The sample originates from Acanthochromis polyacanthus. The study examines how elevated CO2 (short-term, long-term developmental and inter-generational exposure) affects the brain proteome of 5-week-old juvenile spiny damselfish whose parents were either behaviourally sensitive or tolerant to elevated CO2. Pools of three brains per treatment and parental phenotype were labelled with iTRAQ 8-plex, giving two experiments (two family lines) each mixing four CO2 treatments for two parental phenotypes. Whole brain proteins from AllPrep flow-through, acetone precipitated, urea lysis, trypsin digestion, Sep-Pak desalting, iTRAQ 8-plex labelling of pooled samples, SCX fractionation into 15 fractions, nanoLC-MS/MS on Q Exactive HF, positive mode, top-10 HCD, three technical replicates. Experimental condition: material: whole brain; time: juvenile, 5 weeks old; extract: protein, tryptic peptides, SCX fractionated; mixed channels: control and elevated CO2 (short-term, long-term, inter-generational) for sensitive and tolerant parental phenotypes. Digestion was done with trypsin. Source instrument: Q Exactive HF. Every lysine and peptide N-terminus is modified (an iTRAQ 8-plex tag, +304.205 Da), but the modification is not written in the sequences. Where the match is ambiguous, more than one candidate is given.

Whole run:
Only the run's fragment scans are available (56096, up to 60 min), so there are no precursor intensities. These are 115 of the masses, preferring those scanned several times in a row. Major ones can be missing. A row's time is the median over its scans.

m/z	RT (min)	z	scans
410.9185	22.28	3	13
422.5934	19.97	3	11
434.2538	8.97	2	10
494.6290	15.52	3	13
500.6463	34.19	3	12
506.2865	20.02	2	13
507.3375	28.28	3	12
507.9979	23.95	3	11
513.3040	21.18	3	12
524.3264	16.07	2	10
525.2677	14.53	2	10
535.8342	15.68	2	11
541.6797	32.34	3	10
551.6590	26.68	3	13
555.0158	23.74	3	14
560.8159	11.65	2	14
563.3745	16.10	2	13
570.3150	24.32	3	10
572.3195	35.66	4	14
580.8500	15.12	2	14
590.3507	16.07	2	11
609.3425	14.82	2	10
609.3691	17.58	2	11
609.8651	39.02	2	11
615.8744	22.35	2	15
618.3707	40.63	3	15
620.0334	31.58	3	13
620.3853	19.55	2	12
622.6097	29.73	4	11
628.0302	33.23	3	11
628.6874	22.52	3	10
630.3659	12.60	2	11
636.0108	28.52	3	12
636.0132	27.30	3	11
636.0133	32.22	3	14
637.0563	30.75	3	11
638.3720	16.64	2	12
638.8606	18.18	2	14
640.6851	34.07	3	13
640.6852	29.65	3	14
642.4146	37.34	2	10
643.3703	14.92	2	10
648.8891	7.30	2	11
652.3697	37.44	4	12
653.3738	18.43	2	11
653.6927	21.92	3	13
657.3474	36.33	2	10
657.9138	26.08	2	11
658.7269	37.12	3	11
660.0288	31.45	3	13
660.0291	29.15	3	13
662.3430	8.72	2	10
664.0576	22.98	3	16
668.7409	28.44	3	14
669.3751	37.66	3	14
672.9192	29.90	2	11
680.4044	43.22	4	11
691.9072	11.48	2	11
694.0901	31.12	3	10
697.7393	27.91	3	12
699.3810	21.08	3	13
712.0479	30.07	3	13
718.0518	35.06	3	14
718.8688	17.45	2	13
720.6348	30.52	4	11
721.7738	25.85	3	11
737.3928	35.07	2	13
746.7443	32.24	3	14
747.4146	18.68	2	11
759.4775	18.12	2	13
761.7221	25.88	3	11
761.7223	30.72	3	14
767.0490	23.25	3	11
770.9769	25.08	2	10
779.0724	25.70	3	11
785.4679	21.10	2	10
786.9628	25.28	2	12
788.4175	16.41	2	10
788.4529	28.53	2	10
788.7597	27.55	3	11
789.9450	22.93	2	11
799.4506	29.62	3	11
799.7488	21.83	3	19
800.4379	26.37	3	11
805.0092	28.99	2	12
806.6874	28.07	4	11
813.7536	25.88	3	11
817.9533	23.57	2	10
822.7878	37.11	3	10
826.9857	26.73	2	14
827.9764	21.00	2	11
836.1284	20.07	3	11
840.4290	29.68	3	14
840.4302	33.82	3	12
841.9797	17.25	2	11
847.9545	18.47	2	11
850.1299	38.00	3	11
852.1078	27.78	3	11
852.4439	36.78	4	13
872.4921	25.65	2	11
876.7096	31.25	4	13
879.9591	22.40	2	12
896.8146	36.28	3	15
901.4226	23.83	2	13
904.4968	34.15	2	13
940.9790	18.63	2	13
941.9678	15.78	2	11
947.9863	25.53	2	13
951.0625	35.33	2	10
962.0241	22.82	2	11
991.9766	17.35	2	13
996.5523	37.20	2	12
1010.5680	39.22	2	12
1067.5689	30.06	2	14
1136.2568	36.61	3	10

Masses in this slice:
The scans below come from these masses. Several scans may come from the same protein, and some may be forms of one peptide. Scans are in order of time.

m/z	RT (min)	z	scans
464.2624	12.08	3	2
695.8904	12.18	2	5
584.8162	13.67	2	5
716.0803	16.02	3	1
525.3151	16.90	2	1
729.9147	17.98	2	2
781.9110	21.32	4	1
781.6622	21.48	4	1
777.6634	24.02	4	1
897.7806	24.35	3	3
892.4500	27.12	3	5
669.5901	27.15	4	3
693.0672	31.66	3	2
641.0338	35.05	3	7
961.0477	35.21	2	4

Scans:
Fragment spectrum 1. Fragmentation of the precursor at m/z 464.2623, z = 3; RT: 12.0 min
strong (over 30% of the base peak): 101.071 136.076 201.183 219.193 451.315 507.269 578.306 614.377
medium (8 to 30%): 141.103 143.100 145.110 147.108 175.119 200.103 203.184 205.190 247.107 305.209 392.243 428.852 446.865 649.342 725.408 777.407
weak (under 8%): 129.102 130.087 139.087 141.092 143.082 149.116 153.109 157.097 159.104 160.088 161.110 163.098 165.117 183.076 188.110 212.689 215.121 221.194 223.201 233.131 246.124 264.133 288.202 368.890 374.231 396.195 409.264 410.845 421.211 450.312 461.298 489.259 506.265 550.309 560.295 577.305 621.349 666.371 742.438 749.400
Proposed sequence: SDAAQYK (confident, 99%)
Annotation: 101.071 (Q immonium), 136.076 (Y immonium), 143.082 (internal-AA), 200.103 (internal-AQ), 305.209 (whole tag), 392.243 (b1), 451.315 (y1), 489.259 (b2-H2O), 507.269 (b2), 550.309 (a3), 560.295 (b3-H2O), 578.306 (b3), 614.377 (y2), 621.349 (a4), 649.342 (b4), 725.408 (y3-NH3), 742.438 (y3), 777.407 (b5)

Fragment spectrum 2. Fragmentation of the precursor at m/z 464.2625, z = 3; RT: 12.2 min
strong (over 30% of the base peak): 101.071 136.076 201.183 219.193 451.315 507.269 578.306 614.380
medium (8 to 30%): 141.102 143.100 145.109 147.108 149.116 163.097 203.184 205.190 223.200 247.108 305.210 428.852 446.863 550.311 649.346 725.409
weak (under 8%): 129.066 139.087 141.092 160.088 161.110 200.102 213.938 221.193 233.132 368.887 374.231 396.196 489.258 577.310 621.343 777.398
Same precursor as scan 1 and at about the same time. The peaks in common include scan 1's b2, b3, b4, b5, y1 and y2.
Proposed sequence: SDAAQYK (confident, 99%)
Annotation: 101.071 (Q immonium), 136.076 (Y immonium), 200.102 (internal-AQ), 305.210 (whole tag), 451.315 (y1), 489.258 (b2-H2O), 507.269 (b2), 550.311 (a3), 578.306 (b3), 614.380 (y2), 621.343 (a4), 649.346 (b4), 725.409 (y3-NH3), 777.398 (b5)

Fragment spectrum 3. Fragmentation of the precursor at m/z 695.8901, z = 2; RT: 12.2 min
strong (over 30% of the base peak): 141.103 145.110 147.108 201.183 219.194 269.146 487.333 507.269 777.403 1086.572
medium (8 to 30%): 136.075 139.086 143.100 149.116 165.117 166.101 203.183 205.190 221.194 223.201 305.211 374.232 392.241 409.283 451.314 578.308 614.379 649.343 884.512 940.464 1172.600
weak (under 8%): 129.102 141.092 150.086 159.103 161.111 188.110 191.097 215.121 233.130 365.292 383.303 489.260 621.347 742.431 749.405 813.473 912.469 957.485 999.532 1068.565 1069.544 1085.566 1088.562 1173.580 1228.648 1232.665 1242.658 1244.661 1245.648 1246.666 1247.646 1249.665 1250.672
The same neutral mass as scan 2, in a different charge state and at about the same time. Shared peaks include that scan's b2, b3, b4, b5, y1 and y2.
Proposed sequence: SDAAQYK (confident, 99%)
Annotation: 136.075 (Y immonium), 305.211 (whole tag), 392.241 (b1), 451.314 (y1), 489.260 (b2-H2O), 507.269 (b2), 578.308 (b3), 614.379 (y2), 621.347 (a4), 649.343 (b4), 742.431 (y3), 749.405 (a5), 777.403 (b5), 813.473 (y4), 884.512 (y5), 912.469 (a6), 940.464 (b6), 999.532 (y6)

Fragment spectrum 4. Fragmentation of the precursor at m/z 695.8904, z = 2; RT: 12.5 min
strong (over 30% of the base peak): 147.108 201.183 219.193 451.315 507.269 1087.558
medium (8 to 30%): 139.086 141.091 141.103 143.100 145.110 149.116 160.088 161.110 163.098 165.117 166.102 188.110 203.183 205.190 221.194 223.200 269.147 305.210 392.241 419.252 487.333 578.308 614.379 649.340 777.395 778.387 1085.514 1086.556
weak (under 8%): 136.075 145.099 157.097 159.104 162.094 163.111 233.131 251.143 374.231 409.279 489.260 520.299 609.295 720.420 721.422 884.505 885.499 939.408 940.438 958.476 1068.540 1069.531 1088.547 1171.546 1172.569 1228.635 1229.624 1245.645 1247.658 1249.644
The same neutral mass as scan 2, at another charge and at about the same time. Shared peaks include that scan's b2, b3, b4, b5, y1 and y2.
Proposed sequence: SDAAQYK (confident, 99%)
Annotation: 136.075 (Y immonium), 305.210 (whole tag), 392.241 (b1), 451.315 (y1), 489.260 (b2-H2O), 507.269 (b2), 578.308 (b3), 614.379 (y2), 649.340 (b4), 777.395 (b5), 884.505 (y5)

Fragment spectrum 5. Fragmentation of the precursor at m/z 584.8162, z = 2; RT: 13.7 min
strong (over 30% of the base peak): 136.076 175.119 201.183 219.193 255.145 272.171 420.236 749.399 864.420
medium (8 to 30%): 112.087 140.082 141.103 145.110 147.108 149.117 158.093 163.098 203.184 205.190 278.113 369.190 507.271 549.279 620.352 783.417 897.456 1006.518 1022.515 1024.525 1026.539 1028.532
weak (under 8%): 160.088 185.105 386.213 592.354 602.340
Proposed sequence: DSIYNPR (confident, 99%)
Annotation: 112.087 (R-NH3 immonium), 136.076 (Y immonium), 158.093 (y1-NH3), 175.119 (y1), 255.145 (y2-NH3), 272.171 (y2), 278.113 (internal-YN), 369.190 (y3-NH3), 386.213 (y3), 420.236 (b1), 507.271 (b2), 549.279 (y4), 592.354 (a3), 602.340 (b3-H2O), 620.352 (b3), 749.399 (y6), 783.417 (b4), 897.456 (b5)

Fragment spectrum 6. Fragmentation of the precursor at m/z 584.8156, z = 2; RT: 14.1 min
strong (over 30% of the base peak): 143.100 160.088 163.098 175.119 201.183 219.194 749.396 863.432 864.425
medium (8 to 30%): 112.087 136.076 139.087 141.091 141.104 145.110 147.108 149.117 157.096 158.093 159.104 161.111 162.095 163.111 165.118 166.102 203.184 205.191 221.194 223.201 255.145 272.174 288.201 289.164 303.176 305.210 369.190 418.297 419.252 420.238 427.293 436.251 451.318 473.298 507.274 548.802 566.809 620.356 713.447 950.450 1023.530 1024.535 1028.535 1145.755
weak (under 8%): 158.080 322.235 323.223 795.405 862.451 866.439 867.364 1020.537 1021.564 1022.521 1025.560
The same precursor as scan 5 and at about the same time. Recurring here: that scan's b1, b2, b3, y1, y2 and y6.
Proposed sequence: DSIYNPR (probable, 95%)
Annotation: 112.087 (R-NH3 immonium), 136.076 (Y immonium), 158.093 (y1-NH3), 175.119 (y1), 255.145 (y2-NH3), 272.174 (y2), 305.210 (whole tag), 369.190 (y3-NH3), 420.238 (b1), 507.274 (b2), 620.356 (b3), 749.396 (y6)

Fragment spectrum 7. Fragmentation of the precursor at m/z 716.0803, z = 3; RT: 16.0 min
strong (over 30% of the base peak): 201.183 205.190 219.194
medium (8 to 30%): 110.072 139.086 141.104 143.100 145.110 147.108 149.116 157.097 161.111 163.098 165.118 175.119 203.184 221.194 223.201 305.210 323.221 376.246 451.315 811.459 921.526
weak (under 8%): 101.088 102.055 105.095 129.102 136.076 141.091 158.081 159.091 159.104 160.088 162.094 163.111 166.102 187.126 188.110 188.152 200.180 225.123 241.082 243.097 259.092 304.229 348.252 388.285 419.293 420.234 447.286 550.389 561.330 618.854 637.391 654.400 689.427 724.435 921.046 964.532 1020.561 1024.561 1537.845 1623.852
Proposed sequence: AANKENVSSWK (probable, 90%)
Annotation: 102.055 (E immonium), 159.091 (W immonium), 305.210 (whole tag), 348.252 (a1), 376.246 (b1), 419.293 (a2), 447.286 (b2), 451.315 (y1), 561.330 (b3), 618.854 (b6++), 637.391 (y2), 724.435 (y3), 811.459 (y4), 1024.561 (y6)

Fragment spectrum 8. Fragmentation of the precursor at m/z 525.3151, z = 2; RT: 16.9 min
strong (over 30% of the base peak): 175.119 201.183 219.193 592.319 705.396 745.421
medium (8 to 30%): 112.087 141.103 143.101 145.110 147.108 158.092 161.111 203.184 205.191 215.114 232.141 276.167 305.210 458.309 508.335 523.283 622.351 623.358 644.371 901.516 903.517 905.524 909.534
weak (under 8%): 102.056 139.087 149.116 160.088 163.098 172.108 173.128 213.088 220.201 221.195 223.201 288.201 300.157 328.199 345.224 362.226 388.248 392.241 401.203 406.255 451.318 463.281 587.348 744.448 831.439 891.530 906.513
Proposed sequence: TGELLGR (confident, 99%)
Annotation: 102.056 (E immonium), 112.087 (R-NH3 immonium), 158.092 (y1-NH3), 175.119 (y1), 215.114 (y2-NH3), 232.141 (y2), 300.157 (internal-GEL), 305.210 (whole tag), 328.199 (y3-NH3), 345.224 (y3), 406.255 (b1), 458.309 (y4), 463.281 (b2), 587.348 (y5), 592.319 (b3), 644.371 (y6), 705.396 (b4)

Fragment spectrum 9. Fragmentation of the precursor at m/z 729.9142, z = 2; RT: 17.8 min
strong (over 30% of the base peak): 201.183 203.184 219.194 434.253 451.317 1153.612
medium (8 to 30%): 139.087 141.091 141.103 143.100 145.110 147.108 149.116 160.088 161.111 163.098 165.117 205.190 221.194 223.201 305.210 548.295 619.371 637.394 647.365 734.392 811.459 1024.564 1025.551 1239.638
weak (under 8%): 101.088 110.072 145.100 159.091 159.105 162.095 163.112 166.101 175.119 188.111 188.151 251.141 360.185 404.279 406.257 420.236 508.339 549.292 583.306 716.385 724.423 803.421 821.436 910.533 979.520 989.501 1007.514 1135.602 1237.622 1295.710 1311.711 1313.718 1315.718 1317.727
Proposed sequence: ENVSSWK isolated at M+1 (confident, 99%)
Annotation: 159.091 (W immonium), 305.210 (whole tag), 406.257 (a1), 434.253 (b1), 451.317 (y1), 548.295 (b2), 619.371 (a3), 637.394 (y2), 647.365 (b3), 716.385 (b4-H2O), 724.423 (y3), 734.392 (b4), 803.421 (b5-H2O), 811.459 (y4), 821.436 (b5), 910.533 (y5), 989.501 (b6-H2O), 1007.514 (b6), 1024.564 (y6)

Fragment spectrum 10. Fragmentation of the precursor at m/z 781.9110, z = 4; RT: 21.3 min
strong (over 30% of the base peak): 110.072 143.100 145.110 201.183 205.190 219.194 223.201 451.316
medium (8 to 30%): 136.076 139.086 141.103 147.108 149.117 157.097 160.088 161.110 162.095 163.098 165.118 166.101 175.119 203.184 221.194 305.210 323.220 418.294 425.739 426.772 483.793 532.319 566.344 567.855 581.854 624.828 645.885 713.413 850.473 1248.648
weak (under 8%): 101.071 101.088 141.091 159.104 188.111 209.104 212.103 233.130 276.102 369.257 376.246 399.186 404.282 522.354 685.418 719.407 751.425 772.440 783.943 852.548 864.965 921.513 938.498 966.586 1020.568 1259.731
Proposed sequence: KDNPVQM(+15.99)QYFPTEAHFDK isolated at M+1 (confident, 98%)
Annotation: 101.071 (Q immonium), 110.072 (H immonium), 136.076 (Y immonium), 305.210 (whole tag), 369.257 (b1++), 399.186 (internal-PTEA), 425.739 (y4++), 426.772 (b2++), 451.316 (y1), 483.793 (b3++), 532.319 (b4++), 566.344 (y2), 581.854 (b5++), 624.828 (y8++), 645.885 (b6++), 713.413 (y3), 719.407 (b7++), 850.473 (y4), 852.548 (b2), 864.965 (b9++), 921.513 (y5), 938.498 (b10++), 966.586 (b3), 1248.648 (y8)

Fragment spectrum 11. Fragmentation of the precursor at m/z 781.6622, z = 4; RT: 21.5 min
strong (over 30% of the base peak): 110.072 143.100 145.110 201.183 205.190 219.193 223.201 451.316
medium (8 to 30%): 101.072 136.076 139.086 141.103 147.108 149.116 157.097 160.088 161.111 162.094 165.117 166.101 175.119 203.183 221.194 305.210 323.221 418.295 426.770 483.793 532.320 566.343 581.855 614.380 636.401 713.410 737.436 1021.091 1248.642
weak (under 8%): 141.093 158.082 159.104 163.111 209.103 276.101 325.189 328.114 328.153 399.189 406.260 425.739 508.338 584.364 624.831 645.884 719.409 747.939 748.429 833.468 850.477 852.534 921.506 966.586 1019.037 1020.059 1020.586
Proposed sequence: KDNPVQM(+15.99)QYFPTEAHFDK (confident, 99%)
Annotation: 101.072 (Q immonium), 110.072 (H immonium), 136.076 (Y immonium), 305.210 (whole tag), 325.189 (internal-PVQ), 399.189 (internal-PTEA), 425.739 (y4++), 426.770 (b2++), 451.316 (y1), 483.793 (b3++), 532.320 (b4++), 566.343 (y2), 581.855 (b5++), 624.831 (y8++), 645.884 (b6++), 713.410 (y3), 719.409 (b7++), 850.477 (y4), 852.534 (b2), 921.506 (y5), 966.586 (b3), 1248.642 (y8)

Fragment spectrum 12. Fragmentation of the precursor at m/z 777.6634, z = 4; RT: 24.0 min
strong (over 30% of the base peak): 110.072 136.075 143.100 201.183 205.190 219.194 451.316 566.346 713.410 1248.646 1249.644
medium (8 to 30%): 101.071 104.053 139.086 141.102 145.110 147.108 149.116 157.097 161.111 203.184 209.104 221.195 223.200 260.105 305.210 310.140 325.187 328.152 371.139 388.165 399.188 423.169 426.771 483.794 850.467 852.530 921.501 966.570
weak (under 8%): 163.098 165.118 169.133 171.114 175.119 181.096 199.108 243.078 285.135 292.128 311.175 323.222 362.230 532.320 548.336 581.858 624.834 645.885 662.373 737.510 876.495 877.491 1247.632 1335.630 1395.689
Compared with scan 11, this peptide measures about 16.00 Da lighter. Recurring here: scan 11's b6++, y1, y2, y3, y4, y5, y8 and y8++.
Proposed sequence: KDNPVQMQYFPTEAHFDK (confident, 99%)
Annotation: 101.071 (Q immonium), 104.053 (M immonium), 110.072 (H immonium), 136.075 (Y immonium), 305.210 (whole tag), 310.140 (internal-PTE-H2O), 325.187 (internal-PVQ), 328.152 (internal-PTE), 388.165 (internal-QMQ), 399.188 (internal-PTEA), 423.169 (internal-MQY), 426.771 (b2++), 451.316 (y1), 483.794 (b3++), 532.320 (b4++), 548.336 (y2-H2O), 566.346 (y2), 581.858 (b5++), 624.834 (y8++), 645.885 (b6++), 713.410 (y3), 737.510 (b1), 850.467 (y4), 852.530 (b2), 921.501 (y5), 966.570 (b3), 1248.646 (y8), 1249.644 (y8 isotope)

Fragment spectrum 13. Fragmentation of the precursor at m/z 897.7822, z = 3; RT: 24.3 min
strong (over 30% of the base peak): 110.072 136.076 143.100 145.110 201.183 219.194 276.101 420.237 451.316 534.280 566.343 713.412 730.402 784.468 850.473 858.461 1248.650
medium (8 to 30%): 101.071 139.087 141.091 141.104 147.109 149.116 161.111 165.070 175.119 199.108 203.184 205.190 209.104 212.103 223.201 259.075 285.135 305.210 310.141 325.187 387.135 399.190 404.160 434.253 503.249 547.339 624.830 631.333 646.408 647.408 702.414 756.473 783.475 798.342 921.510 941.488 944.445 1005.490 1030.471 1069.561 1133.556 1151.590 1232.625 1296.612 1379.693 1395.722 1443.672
Relative to scan 11, this peptide measures about 432.29 Da lighter. Shared peaks include scan 11's y1, y2, y3, y4, y5, y8 and y8++. Moved by the same mass: scan 11's b2 to 420.237 (b1 here), b3 to 534.280 (b2 here).
Proposed sequence: DNPVQM(+15.99)QYFPTEAHFDK (confident, 99%)
Annotation: 101.071 (Q immonium), 110.072 (H immonium), 136.076 (Y immonium), 199.108 (internal-PT), 209.104 (internal-AH), 212.103 (internal-NP), 276.101 (internal-QM(+15.99)), 285.135 (internal-HF), 305.210 (whole tag), 325.187 (internal-PVQ), 404.160 (internal-QM(+15.99)Q), 420.237 (b1), 451.316 (y1), 534.280 (b2), 566.343 (y2), 624.830 (y8++), 631.333 (b3), 713.412 (y3), 730.402 (b4), 850.473 (y4), 858.461 (b5), 921.510 (y5), 1005.490 (b6), 1069.561 (b7-CH4SO), 1133.556 (b7), 1151.590 (y7), 1232.625 (b8-CH4SO), 1248.650 (y8), 1296.612 (b8), 1379.693 (b9-CH4SO), 1395.722 (y9), 1443.672 (b9)

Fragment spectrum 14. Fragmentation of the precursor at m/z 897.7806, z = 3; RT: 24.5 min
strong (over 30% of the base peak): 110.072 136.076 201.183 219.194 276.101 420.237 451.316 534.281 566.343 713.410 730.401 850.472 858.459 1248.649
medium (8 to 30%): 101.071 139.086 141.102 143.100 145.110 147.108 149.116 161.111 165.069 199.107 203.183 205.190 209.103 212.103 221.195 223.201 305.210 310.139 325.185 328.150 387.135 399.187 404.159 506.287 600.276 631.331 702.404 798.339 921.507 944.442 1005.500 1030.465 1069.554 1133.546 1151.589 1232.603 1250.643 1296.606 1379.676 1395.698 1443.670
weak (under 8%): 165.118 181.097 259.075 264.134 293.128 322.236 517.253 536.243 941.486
The same precursor as scan 13 and at about the same time. The peaks in common include scan 13's b9, y1, y2, y3, y4, y5, y7 and y8.
Proposed sequence: DNPVQM(+15.99)QYFPTEAHFDK (confident, 99%)
Annotation: 101.071 (Q immonium), 110.072 (H immonium), 136.076 (Y immonium), 181.097 (internal-PT-H2O), 199.107 (internal-PT), 209.103 (internal-AH), 212.103 (internal-NP), 276.101 (internal-QM(+15.99)), 305.210 (whole tag), 310.139 (internal-PTE-H2O), 325.185 (internal-PVQ), 328.150 (internal-PTE), 399.187 (internal-PTEA), 404.159 (internal-QM(+15.99)Q), 420.237 (b1), 451.316 (y1), 506.287 (a2), 517.253 (b2-NH3), 534.281 (b2), 536.243 (internal-PTEAH), 566.343 (y2), 600.276 (internal-PVQM(+15.99)Q), 631.331 (b3), 702.404 (a4), 713.410 (y3), 730.401 (b4), 850.472 (y4), 858.459 (b5), 921.507 (y5), 1005.500 (b6), 1069.554 (b7-CH4SO), 1133.546 (b7), 1151.589 (y7), 1248.649 (y8), 1296.606 (b8), 1379.676 (b9-CH4SO), 1443.670 (b9)

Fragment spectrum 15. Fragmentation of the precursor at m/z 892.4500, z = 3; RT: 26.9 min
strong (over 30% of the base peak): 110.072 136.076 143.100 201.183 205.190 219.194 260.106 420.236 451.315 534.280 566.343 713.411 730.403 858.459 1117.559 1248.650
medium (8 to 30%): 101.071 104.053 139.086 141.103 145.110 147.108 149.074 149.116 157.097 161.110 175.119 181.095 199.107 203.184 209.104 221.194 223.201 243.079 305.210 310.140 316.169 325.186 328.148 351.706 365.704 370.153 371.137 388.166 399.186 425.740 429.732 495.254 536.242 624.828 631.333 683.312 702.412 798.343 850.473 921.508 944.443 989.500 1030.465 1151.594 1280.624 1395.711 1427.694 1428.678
Against scan 14, this peptide measures about 15.99 Da lighter. The peaks in common include that scan's b5, y1, y2, y3, y4, y5, y7 and y8. Shifted by that mass: that scan's b6 to 989.500, b7 to 1117.559, b8 to 1280.624, b9 to 1427.694.
Proposed sequence: DNPVQMQYFPTEAHFDK (confident, 99%)
Annotation: 101.071 (Q immonium), 104.053 (M immonium), 110.072 (H immonium), 136.076 (Y immonium), 181.095 (internal-PT-H2O), 199.107 (internal-PT), 209.104 (internal-AH), 260.106 (internal-QM), 305.210 (whole tag), 310.140 (internal-PTE-H2O), 325.186 (internal-PVQ), 328.148 (internal-PTE), 388.166 (internal-QMQ), 399.186 (internal-PTEA), 420.236 (b1), 425.740 (y4++), 451.315 (y1), 534.280 (b2), 536.242 (internal-PTEAH), 566.343 (y2), 624.828 (y8++), 631.333 (b3), 683.312 (internal-PTEAHF), 713.411 (y3), 730.403 (b4), 850.473 (y4), 858.459 (b5), 921.508 (y5), 989.500 (b6), 1117.559 (b7), 1151.594 (y7), 1248.650 (y8), 1280.624 (b8), 1395.711 (y9), 1427.694 (b9)

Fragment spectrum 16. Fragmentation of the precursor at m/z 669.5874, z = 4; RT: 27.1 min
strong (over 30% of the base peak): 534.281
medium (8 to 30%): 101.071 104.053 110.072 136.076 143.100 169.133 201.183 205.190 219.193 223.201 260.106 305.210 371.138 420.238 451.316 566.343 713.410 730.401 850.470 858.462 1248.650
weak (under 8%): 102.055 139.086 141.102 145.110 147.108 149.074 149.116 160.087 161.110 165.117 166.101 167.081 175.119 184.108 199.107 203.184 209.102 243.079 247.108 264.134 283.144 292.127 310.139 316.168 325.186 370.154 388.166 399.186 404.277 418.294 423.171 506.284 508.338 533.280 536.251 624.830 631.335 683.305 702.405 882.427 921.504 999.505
The same neutral mass as scan 15, at another charge and at about the same time. Shared peaks include scan 15's b5, y1, y2, y3, y4, y5, y8 and y8++.
Proposed sequence: DNPVQMQYFPTEAHFDK (confident, 99%)
Annotation: 101.071 (Q immonium), 102.055 (E immonium), 104.053 (M immonium), 110.072 (H immonium), 136.076 (Y immonium), 199.107 (internal-PT), 209.102 (internal-AH), 260.106 (internal-QM), 264.134 (internal-QY-CO), 292.127 (internal-QY), 305.210 (whole tag), 325.186 (internal-PVQ), 388.166 (internal-QMQ), 399.186 (internal-PTEA), 420.238 (b1), 423.171 (internal-MQY), 451.316 (y1), 506.284 (a2), 534.281 (b2), 536.251 (internal-QYFP), 566.343 (y2), 624.830 (y8++), 631.335 (b3), 702.405 (a4), 713.410 (y3), 730.401 (b4), 850.470 (y4), 858.462 (b5), 921.504 (y5), 1248.650 (y8)

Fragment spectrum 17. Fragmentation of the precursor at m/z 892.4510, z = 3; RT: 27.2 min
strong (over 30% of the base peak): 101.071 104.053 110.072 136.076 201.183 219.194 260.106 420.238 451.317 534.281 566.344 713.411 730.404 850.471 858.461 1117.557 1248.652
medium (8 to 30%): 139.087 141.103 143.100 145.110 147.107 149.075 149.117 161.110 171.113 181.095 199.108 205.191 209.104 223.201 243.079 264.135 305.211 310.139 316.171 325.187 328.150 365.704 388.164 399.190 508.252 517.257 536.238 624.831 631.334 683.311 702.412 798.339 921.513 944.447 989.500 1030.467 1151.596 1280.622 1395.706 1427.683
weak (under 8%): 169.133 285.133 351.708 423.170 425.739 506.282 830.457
Same precursor as scan 15 and at about the same time. Shared peaks include scan 15's y3, y4, y4++, y5, y7, y8, y8++ and y9.
Proposed sequence: DNPVQMQYFPTEAHFDK (confident, 99%)
Annotation: 101.071 (Q immonium), 104.053 (M immonium), 110.072 (H immonium), 136.076 (Y immonium), 171.113 (internal-PT-CO), 181.095 (internal-PT-H2O), 199.108 (internal-PT), 209.104 (internal-AH), 260.106 (internal-QM), 285.133 (internal-HF), 305.211 (whole tag), 310.139 (internal-PTE-H2O), 325.187 (internal-PVQ), 328.150 (internal-PTE), 388.164 (internal-QMQ), 399.190 (internal-PTEA), 420.238 (b1), 423.170 (internal-MQY), 425.739 (y4++), 451.317 (y1), 506.282 (a2), 517.257 (b2-NH3), 534.281 (b2), 566.344 (y2), 624.831 (y8++), 631.334 (b3), 683.311 (internal-PTEAHF), 702.412 (a4), 713.411 (y3), 730.404 (b4), 850.471 (y4), 858.461 (b5), 921.513 (y5), 989.500 (b6), 1117.557 (b7), 1151.596 (y7), 1248.652 (y8), 1280.622 (b8), 1395.706 (y9), 1427.683 (b9)

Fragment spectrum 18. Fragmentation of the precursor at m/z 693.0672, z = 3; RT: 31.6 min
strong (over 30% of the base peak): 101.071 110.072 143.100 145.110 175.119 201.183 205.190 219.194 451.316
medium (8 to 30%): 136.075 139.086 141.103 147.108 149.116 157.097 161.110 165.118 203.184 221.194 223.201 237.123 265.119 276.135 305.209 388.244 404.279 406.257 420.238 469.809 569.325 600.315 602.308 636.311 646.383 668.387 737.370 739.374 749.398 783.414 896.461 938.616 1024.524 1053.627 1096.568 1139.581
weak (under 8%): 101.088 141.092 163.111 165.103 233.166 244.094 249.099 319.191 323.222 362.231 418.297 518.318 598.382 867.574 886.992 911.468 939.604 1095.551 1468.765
Proposed sequence: TYVDQLDAFLKR (confident, 99%)
Annotation: 101.071 (Q immonium), 136.075 (Y immonium), 175.119 (y1), 305.209 (whole tag), 406.257 (b1), 469.809 (y5++), 518.318 (y6-H2O++), 569.325 (b2), 668.387 (b3), 783.414 (b4), 867.574 (y4), 911.468 (b5), 938.616 (y5), 1053.627 (y6), 1139.581 (b7)

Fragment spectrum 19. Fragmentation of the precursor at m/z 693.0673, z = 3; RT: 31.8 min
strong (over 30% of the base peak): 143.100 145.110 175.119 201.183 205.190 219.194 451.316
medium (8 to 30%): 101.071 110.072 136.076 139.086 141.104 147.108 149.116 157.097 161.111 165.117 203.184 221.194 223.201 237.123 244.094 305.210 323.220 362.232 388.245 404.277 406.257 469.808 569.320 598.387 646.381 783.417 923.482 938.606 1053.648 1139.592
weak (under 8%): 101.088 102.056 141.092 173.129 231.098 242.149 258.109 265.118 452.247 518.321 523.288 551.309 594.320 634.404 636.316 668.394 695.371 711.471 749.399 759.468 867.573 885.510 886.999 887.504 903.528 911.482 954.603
The same precursor as scan 18 and at about the same time. The peaks in common include that scan's b4, b5, b7, y1, y4, y5, y5++ and y6.
Proposed sequence: TYVDQLDAFLKR (confident, 99%)
Annotation: 101.071 (Q immonium), 136.076 (Y immonium), 175.119 (y1), 305.210 (whole tag), 406.257 (b1), 469.808 (y5++), 518.321 (y6-H2O++), 551.309 (b2-H2O), 569.320 (b2), 668.394 (b3), 783.417 (b4), 867.573 (y4), 911.482 (b5), 938.606 (y5), 1053.648 (y6), 1139.592 (b7)

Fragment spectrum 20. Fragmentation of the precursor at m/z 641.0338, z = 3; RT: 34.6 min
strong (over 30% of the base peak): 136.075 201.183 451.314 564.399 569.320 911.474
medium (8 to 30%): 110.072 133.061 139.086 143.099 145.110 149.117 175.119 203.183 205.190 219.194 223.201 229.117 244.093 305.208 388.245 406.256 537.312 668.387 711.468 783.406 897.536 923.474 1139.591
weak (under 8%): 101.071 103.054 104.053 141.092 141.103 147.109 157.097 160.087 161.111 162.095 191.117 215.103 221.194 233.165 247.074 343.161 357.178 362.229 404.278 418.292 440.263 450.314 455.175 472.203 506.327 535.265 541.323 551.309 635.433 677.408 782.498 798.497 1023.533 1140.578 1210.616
Compared with scan 18, this peptide measures about 156.10 Da lighter. Shared peaks include scan 18's b1, b2, b3, b4, b5 and b7. Moved by the same mass: scan 18's y4 to 711.468 (y3 here), y5 to 782.498 (y4 here), y6 to 897.536 (y5 here).
Proposed sequence: TYVDQLDAFLK (confident, 99%)
Annotation: 101.071 (Q immonium), 136.075 (Y immonium), 215.103 (internal-VD), 229.117 (internal-LD), 244.093 (internal-DQ), 305.208 (whole tag), 343.161 (internal-VDQ), 406.256 (b1), 440.263 (y5-H2O++), 451.314 (y1), 472.203 (internal-DQLD), 541.323 (a2), 551.309 (b2-H2O), 564.399 (y2), 569.320 (b2), 668.387 (b3), 711.468 (y3), 782.498 (y4), 783.406 (b4), 897.536 (y5), 911.474 (b5), 1139.591 (b7), 1210.616 (b8)
Likely also present: TVTAMDVVYALK [z=3] - 635.433 (y3), 677.408 (b4), 798.497 (y4), 923.474 (b6)

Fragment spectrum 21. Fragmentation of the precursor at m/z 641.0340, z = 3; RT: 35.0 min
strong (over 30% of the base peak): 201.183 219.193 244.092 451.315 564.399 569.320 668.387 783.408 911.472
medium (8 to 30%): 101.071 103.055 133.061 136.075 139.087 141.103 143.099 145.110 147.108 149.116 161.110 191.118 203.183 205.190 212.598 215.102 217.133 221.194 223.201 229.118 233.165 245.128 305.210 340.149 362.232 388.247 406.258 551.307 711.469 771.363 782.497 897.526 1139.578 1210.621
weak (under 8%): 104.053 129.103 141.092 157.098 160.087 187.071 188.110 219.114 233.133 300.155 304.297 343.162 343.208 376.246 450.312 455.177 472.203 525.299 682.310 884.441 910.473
The same precursor as scan 20 and at about the same time. Shared peaks include that scan's b5, b7, b8, y1, y2, y3, y4 and y5.
Proposed sequence: TYVDQLDAFLK (confident, 99%)
Annotation: 101.071 (Q immonium), 136.075 (Y immonium), 187.071 (internal-DA), 215.102 (internal-VD), 229.118 (internal-LD), 244.092 (internal-DQ), 300.155 (internal-LDA), 305.210 (whole tag), 343.162 (internal-VDQ), 406.258 (b1), 451.315 (y1), 472.203 (internal-DQLD), 551.307 (b2-H2O), 564.399 (y2), 569.320 (b2), 668.387 (b3), 711.469 (y3), 782.497 (y4), 783.408 (b4), 897.526 (y5), 911.472 (b5), 1139.578 (b7), 1210.621 (b8)

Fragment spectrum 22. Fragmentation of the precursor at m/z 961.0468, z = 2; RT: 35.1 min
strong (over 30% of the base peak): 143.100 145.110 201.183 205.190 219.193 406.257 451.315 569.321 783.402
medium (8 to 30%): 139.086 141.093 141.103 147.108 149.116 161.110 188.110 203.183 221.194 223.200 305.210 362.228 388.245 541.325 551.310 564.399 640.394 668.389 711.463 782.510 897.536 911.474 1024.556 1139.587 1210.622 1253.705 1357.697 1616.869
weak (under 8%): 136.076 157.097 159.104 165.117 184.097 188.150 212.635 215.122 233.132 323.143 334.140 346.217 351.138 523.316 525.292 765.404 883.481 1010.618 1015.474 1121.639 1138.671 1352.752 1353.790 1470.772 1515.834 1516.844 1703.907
Same neutral mass as scan 20, at another charge and at about the same time. The peaks in common include scan 20's b5, b7, b8, y1, y2, y3, y4 and y5.
Proposed sequence: TYVDQLDAFLK (confident, 99%)
Annotation: 136.076 (Y immonium), 305.210 (whole tag), 334.140 (internal-DAF), 406.257 (b1), 451.315 (y1), 541.325 (a2), 551.310 (b2-H2O), 564.399 (y2), 569.321 (b2), 640.394 (a3), 668.389 (b3), 711.463 (y3), 765.404 (b4-H2O), 782.510 (y4), 883.481 (a5), 897.536 (y5), 911.474 (b5), 1010.618 (y6), 1024.556 (b6), 1121.639 (y7-NH3), 1138.671 (y7), 1139.587 (b7), 1210.622 (b8), 1253.705 (y8), 1352.752 (y9), 1357.697 (b9), 1470.772 (b10), 1515.834 (y10)

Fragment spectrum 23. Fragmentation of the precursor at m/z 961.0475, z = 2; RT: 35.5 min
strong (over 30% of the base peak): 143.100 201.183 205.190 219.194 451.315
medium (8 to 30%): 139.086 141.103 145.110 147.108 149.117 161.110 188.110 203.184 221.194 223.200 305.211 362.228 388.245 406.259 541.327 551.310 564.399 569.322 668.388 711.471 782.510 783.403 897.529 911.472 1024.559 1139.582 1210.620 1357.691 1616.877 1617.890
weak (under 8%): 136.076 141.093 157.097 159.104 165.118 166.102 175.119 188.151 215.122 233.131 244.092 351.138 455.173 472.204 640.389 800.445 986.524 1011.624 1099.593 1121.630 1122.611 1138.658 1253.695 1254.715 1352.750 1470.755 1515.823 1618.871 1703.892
Same neutral mass as scan 21, in a different charge state and at about the same time. Shared peaks include scan 21's b5, b7, b8, y1, y2, y3, y4 and y5.
Proposed sequence: TYVDQLDAFLK (confident, 99%)
Annotation: 136.076 (Y immonium), 305.211 (whole tag), 406.259 (b1), 451.315 (y1), 472.204 (internal-DQLD), 541.327 (a2), 551.310 (b2-H2O), 564.399 (y2), 569.322 (b2), 640.389 (a3), 668.388 (b3), 711.471 (y3), 782.510 (y4), 783.403 (b4), 897.529 (y5), 911.472 (b5), 1024.559 (b6), 1121.630 (y7-NH3), 1138.658 (y7), 1139.582 (b7), 1210.620 (b8), 1253.695 (y8), 1352.750 (y9), 1357.691 (b9), 1470.755 (b10), 1515.823 (y10)

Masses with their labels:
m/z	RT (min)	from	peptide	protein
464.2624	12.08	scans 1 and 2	SDAAQYK	Sodium/potassium-transporting ATPase subunit beta (A0A3Q1F2J2)
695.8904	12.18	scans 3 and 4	SDAAQYK	Sodium/potassium-transporting ATPase subunit beta (A0A3Q1F2J2)
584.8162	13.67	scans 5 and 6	DSIYNPR	Sodium/potassium-transporting ATPase subunit beta (A0A3Q1F2J2)
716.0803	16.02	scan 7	AANKENVSSWK	Sodium/potassium-transporting ATPase subunit beta (A0A3Q1F2J2)
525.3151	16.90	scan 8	TGELLGR	Sodium/potassium-transporting ATPase subunit beta (A0A3Q1F2J2)
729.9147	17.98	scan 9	ENVSSWK isolated at M+1	Sodium/potassium-transporting ATPase subunit beta (A0A3Q1F2J2)
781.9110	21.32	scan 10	KDNPVQM(+15.99)QYFPTEAHFDK isolated at M+1	Sodium/potassium-transporting ATPase subunit beta (A0A3Q1F2J2)
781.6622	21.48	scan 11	KDNPVQM(+15.99)QYFPTEAHFDK	Sodium/potassium-transporting ATPase subunit beta (A0A3Q1F2J2)
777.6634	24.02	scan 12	KDNPVQMQYFPTEAHFDK	Sodium/potassium-transporting ATPase subunit beta (A0A3Q1F2J2)
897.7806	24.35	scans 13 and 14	DNPVQM(+15.99)QYFPTEAHFDK	Sodium/potassium-transporting ATPase subunit beta (A0A3Q1F2J2)
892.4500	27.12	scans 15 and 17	DNPVQMQYFPTEAHFDK	Sodium/potassium-transporting ATPase subunit beta (A0A3Q1F2J2)
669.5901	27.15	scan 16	DNPVQMQYFPTEAHFDK	Sodium/potassium-transporting ATPase subunit beta (A0A3Q1F2J2)
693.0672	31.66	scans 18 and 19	TYVDQLDAFLKR	Sodium/potassium-transporting ATPase subunit beta (A0A3Q1F2J2)
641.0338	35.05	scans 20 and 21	TYVDQLDAFLK	Sodium/potassium-transporting ATPase subunit beta (A0A3Q1F2J2)
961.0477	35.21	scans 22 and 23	TYVDQLDAFLK	Sodium/potassium-transporting ATPase subunit beta (A0A3Q1F2J2)

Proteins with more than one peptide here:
- Scans 1, 2, 3, 4, 5, 6, 7, 8, 9, 10, 11, 12, 13, 14, 15, 16, 17, 18, 19, 20, 21, 22 and 23: 9 peptides of Sodium/potassium-transporting ATPase subunit beta (A0A3Q1F2J2). These scans cover residues 8-32, 96-114 and 196-213 of its 279 residues.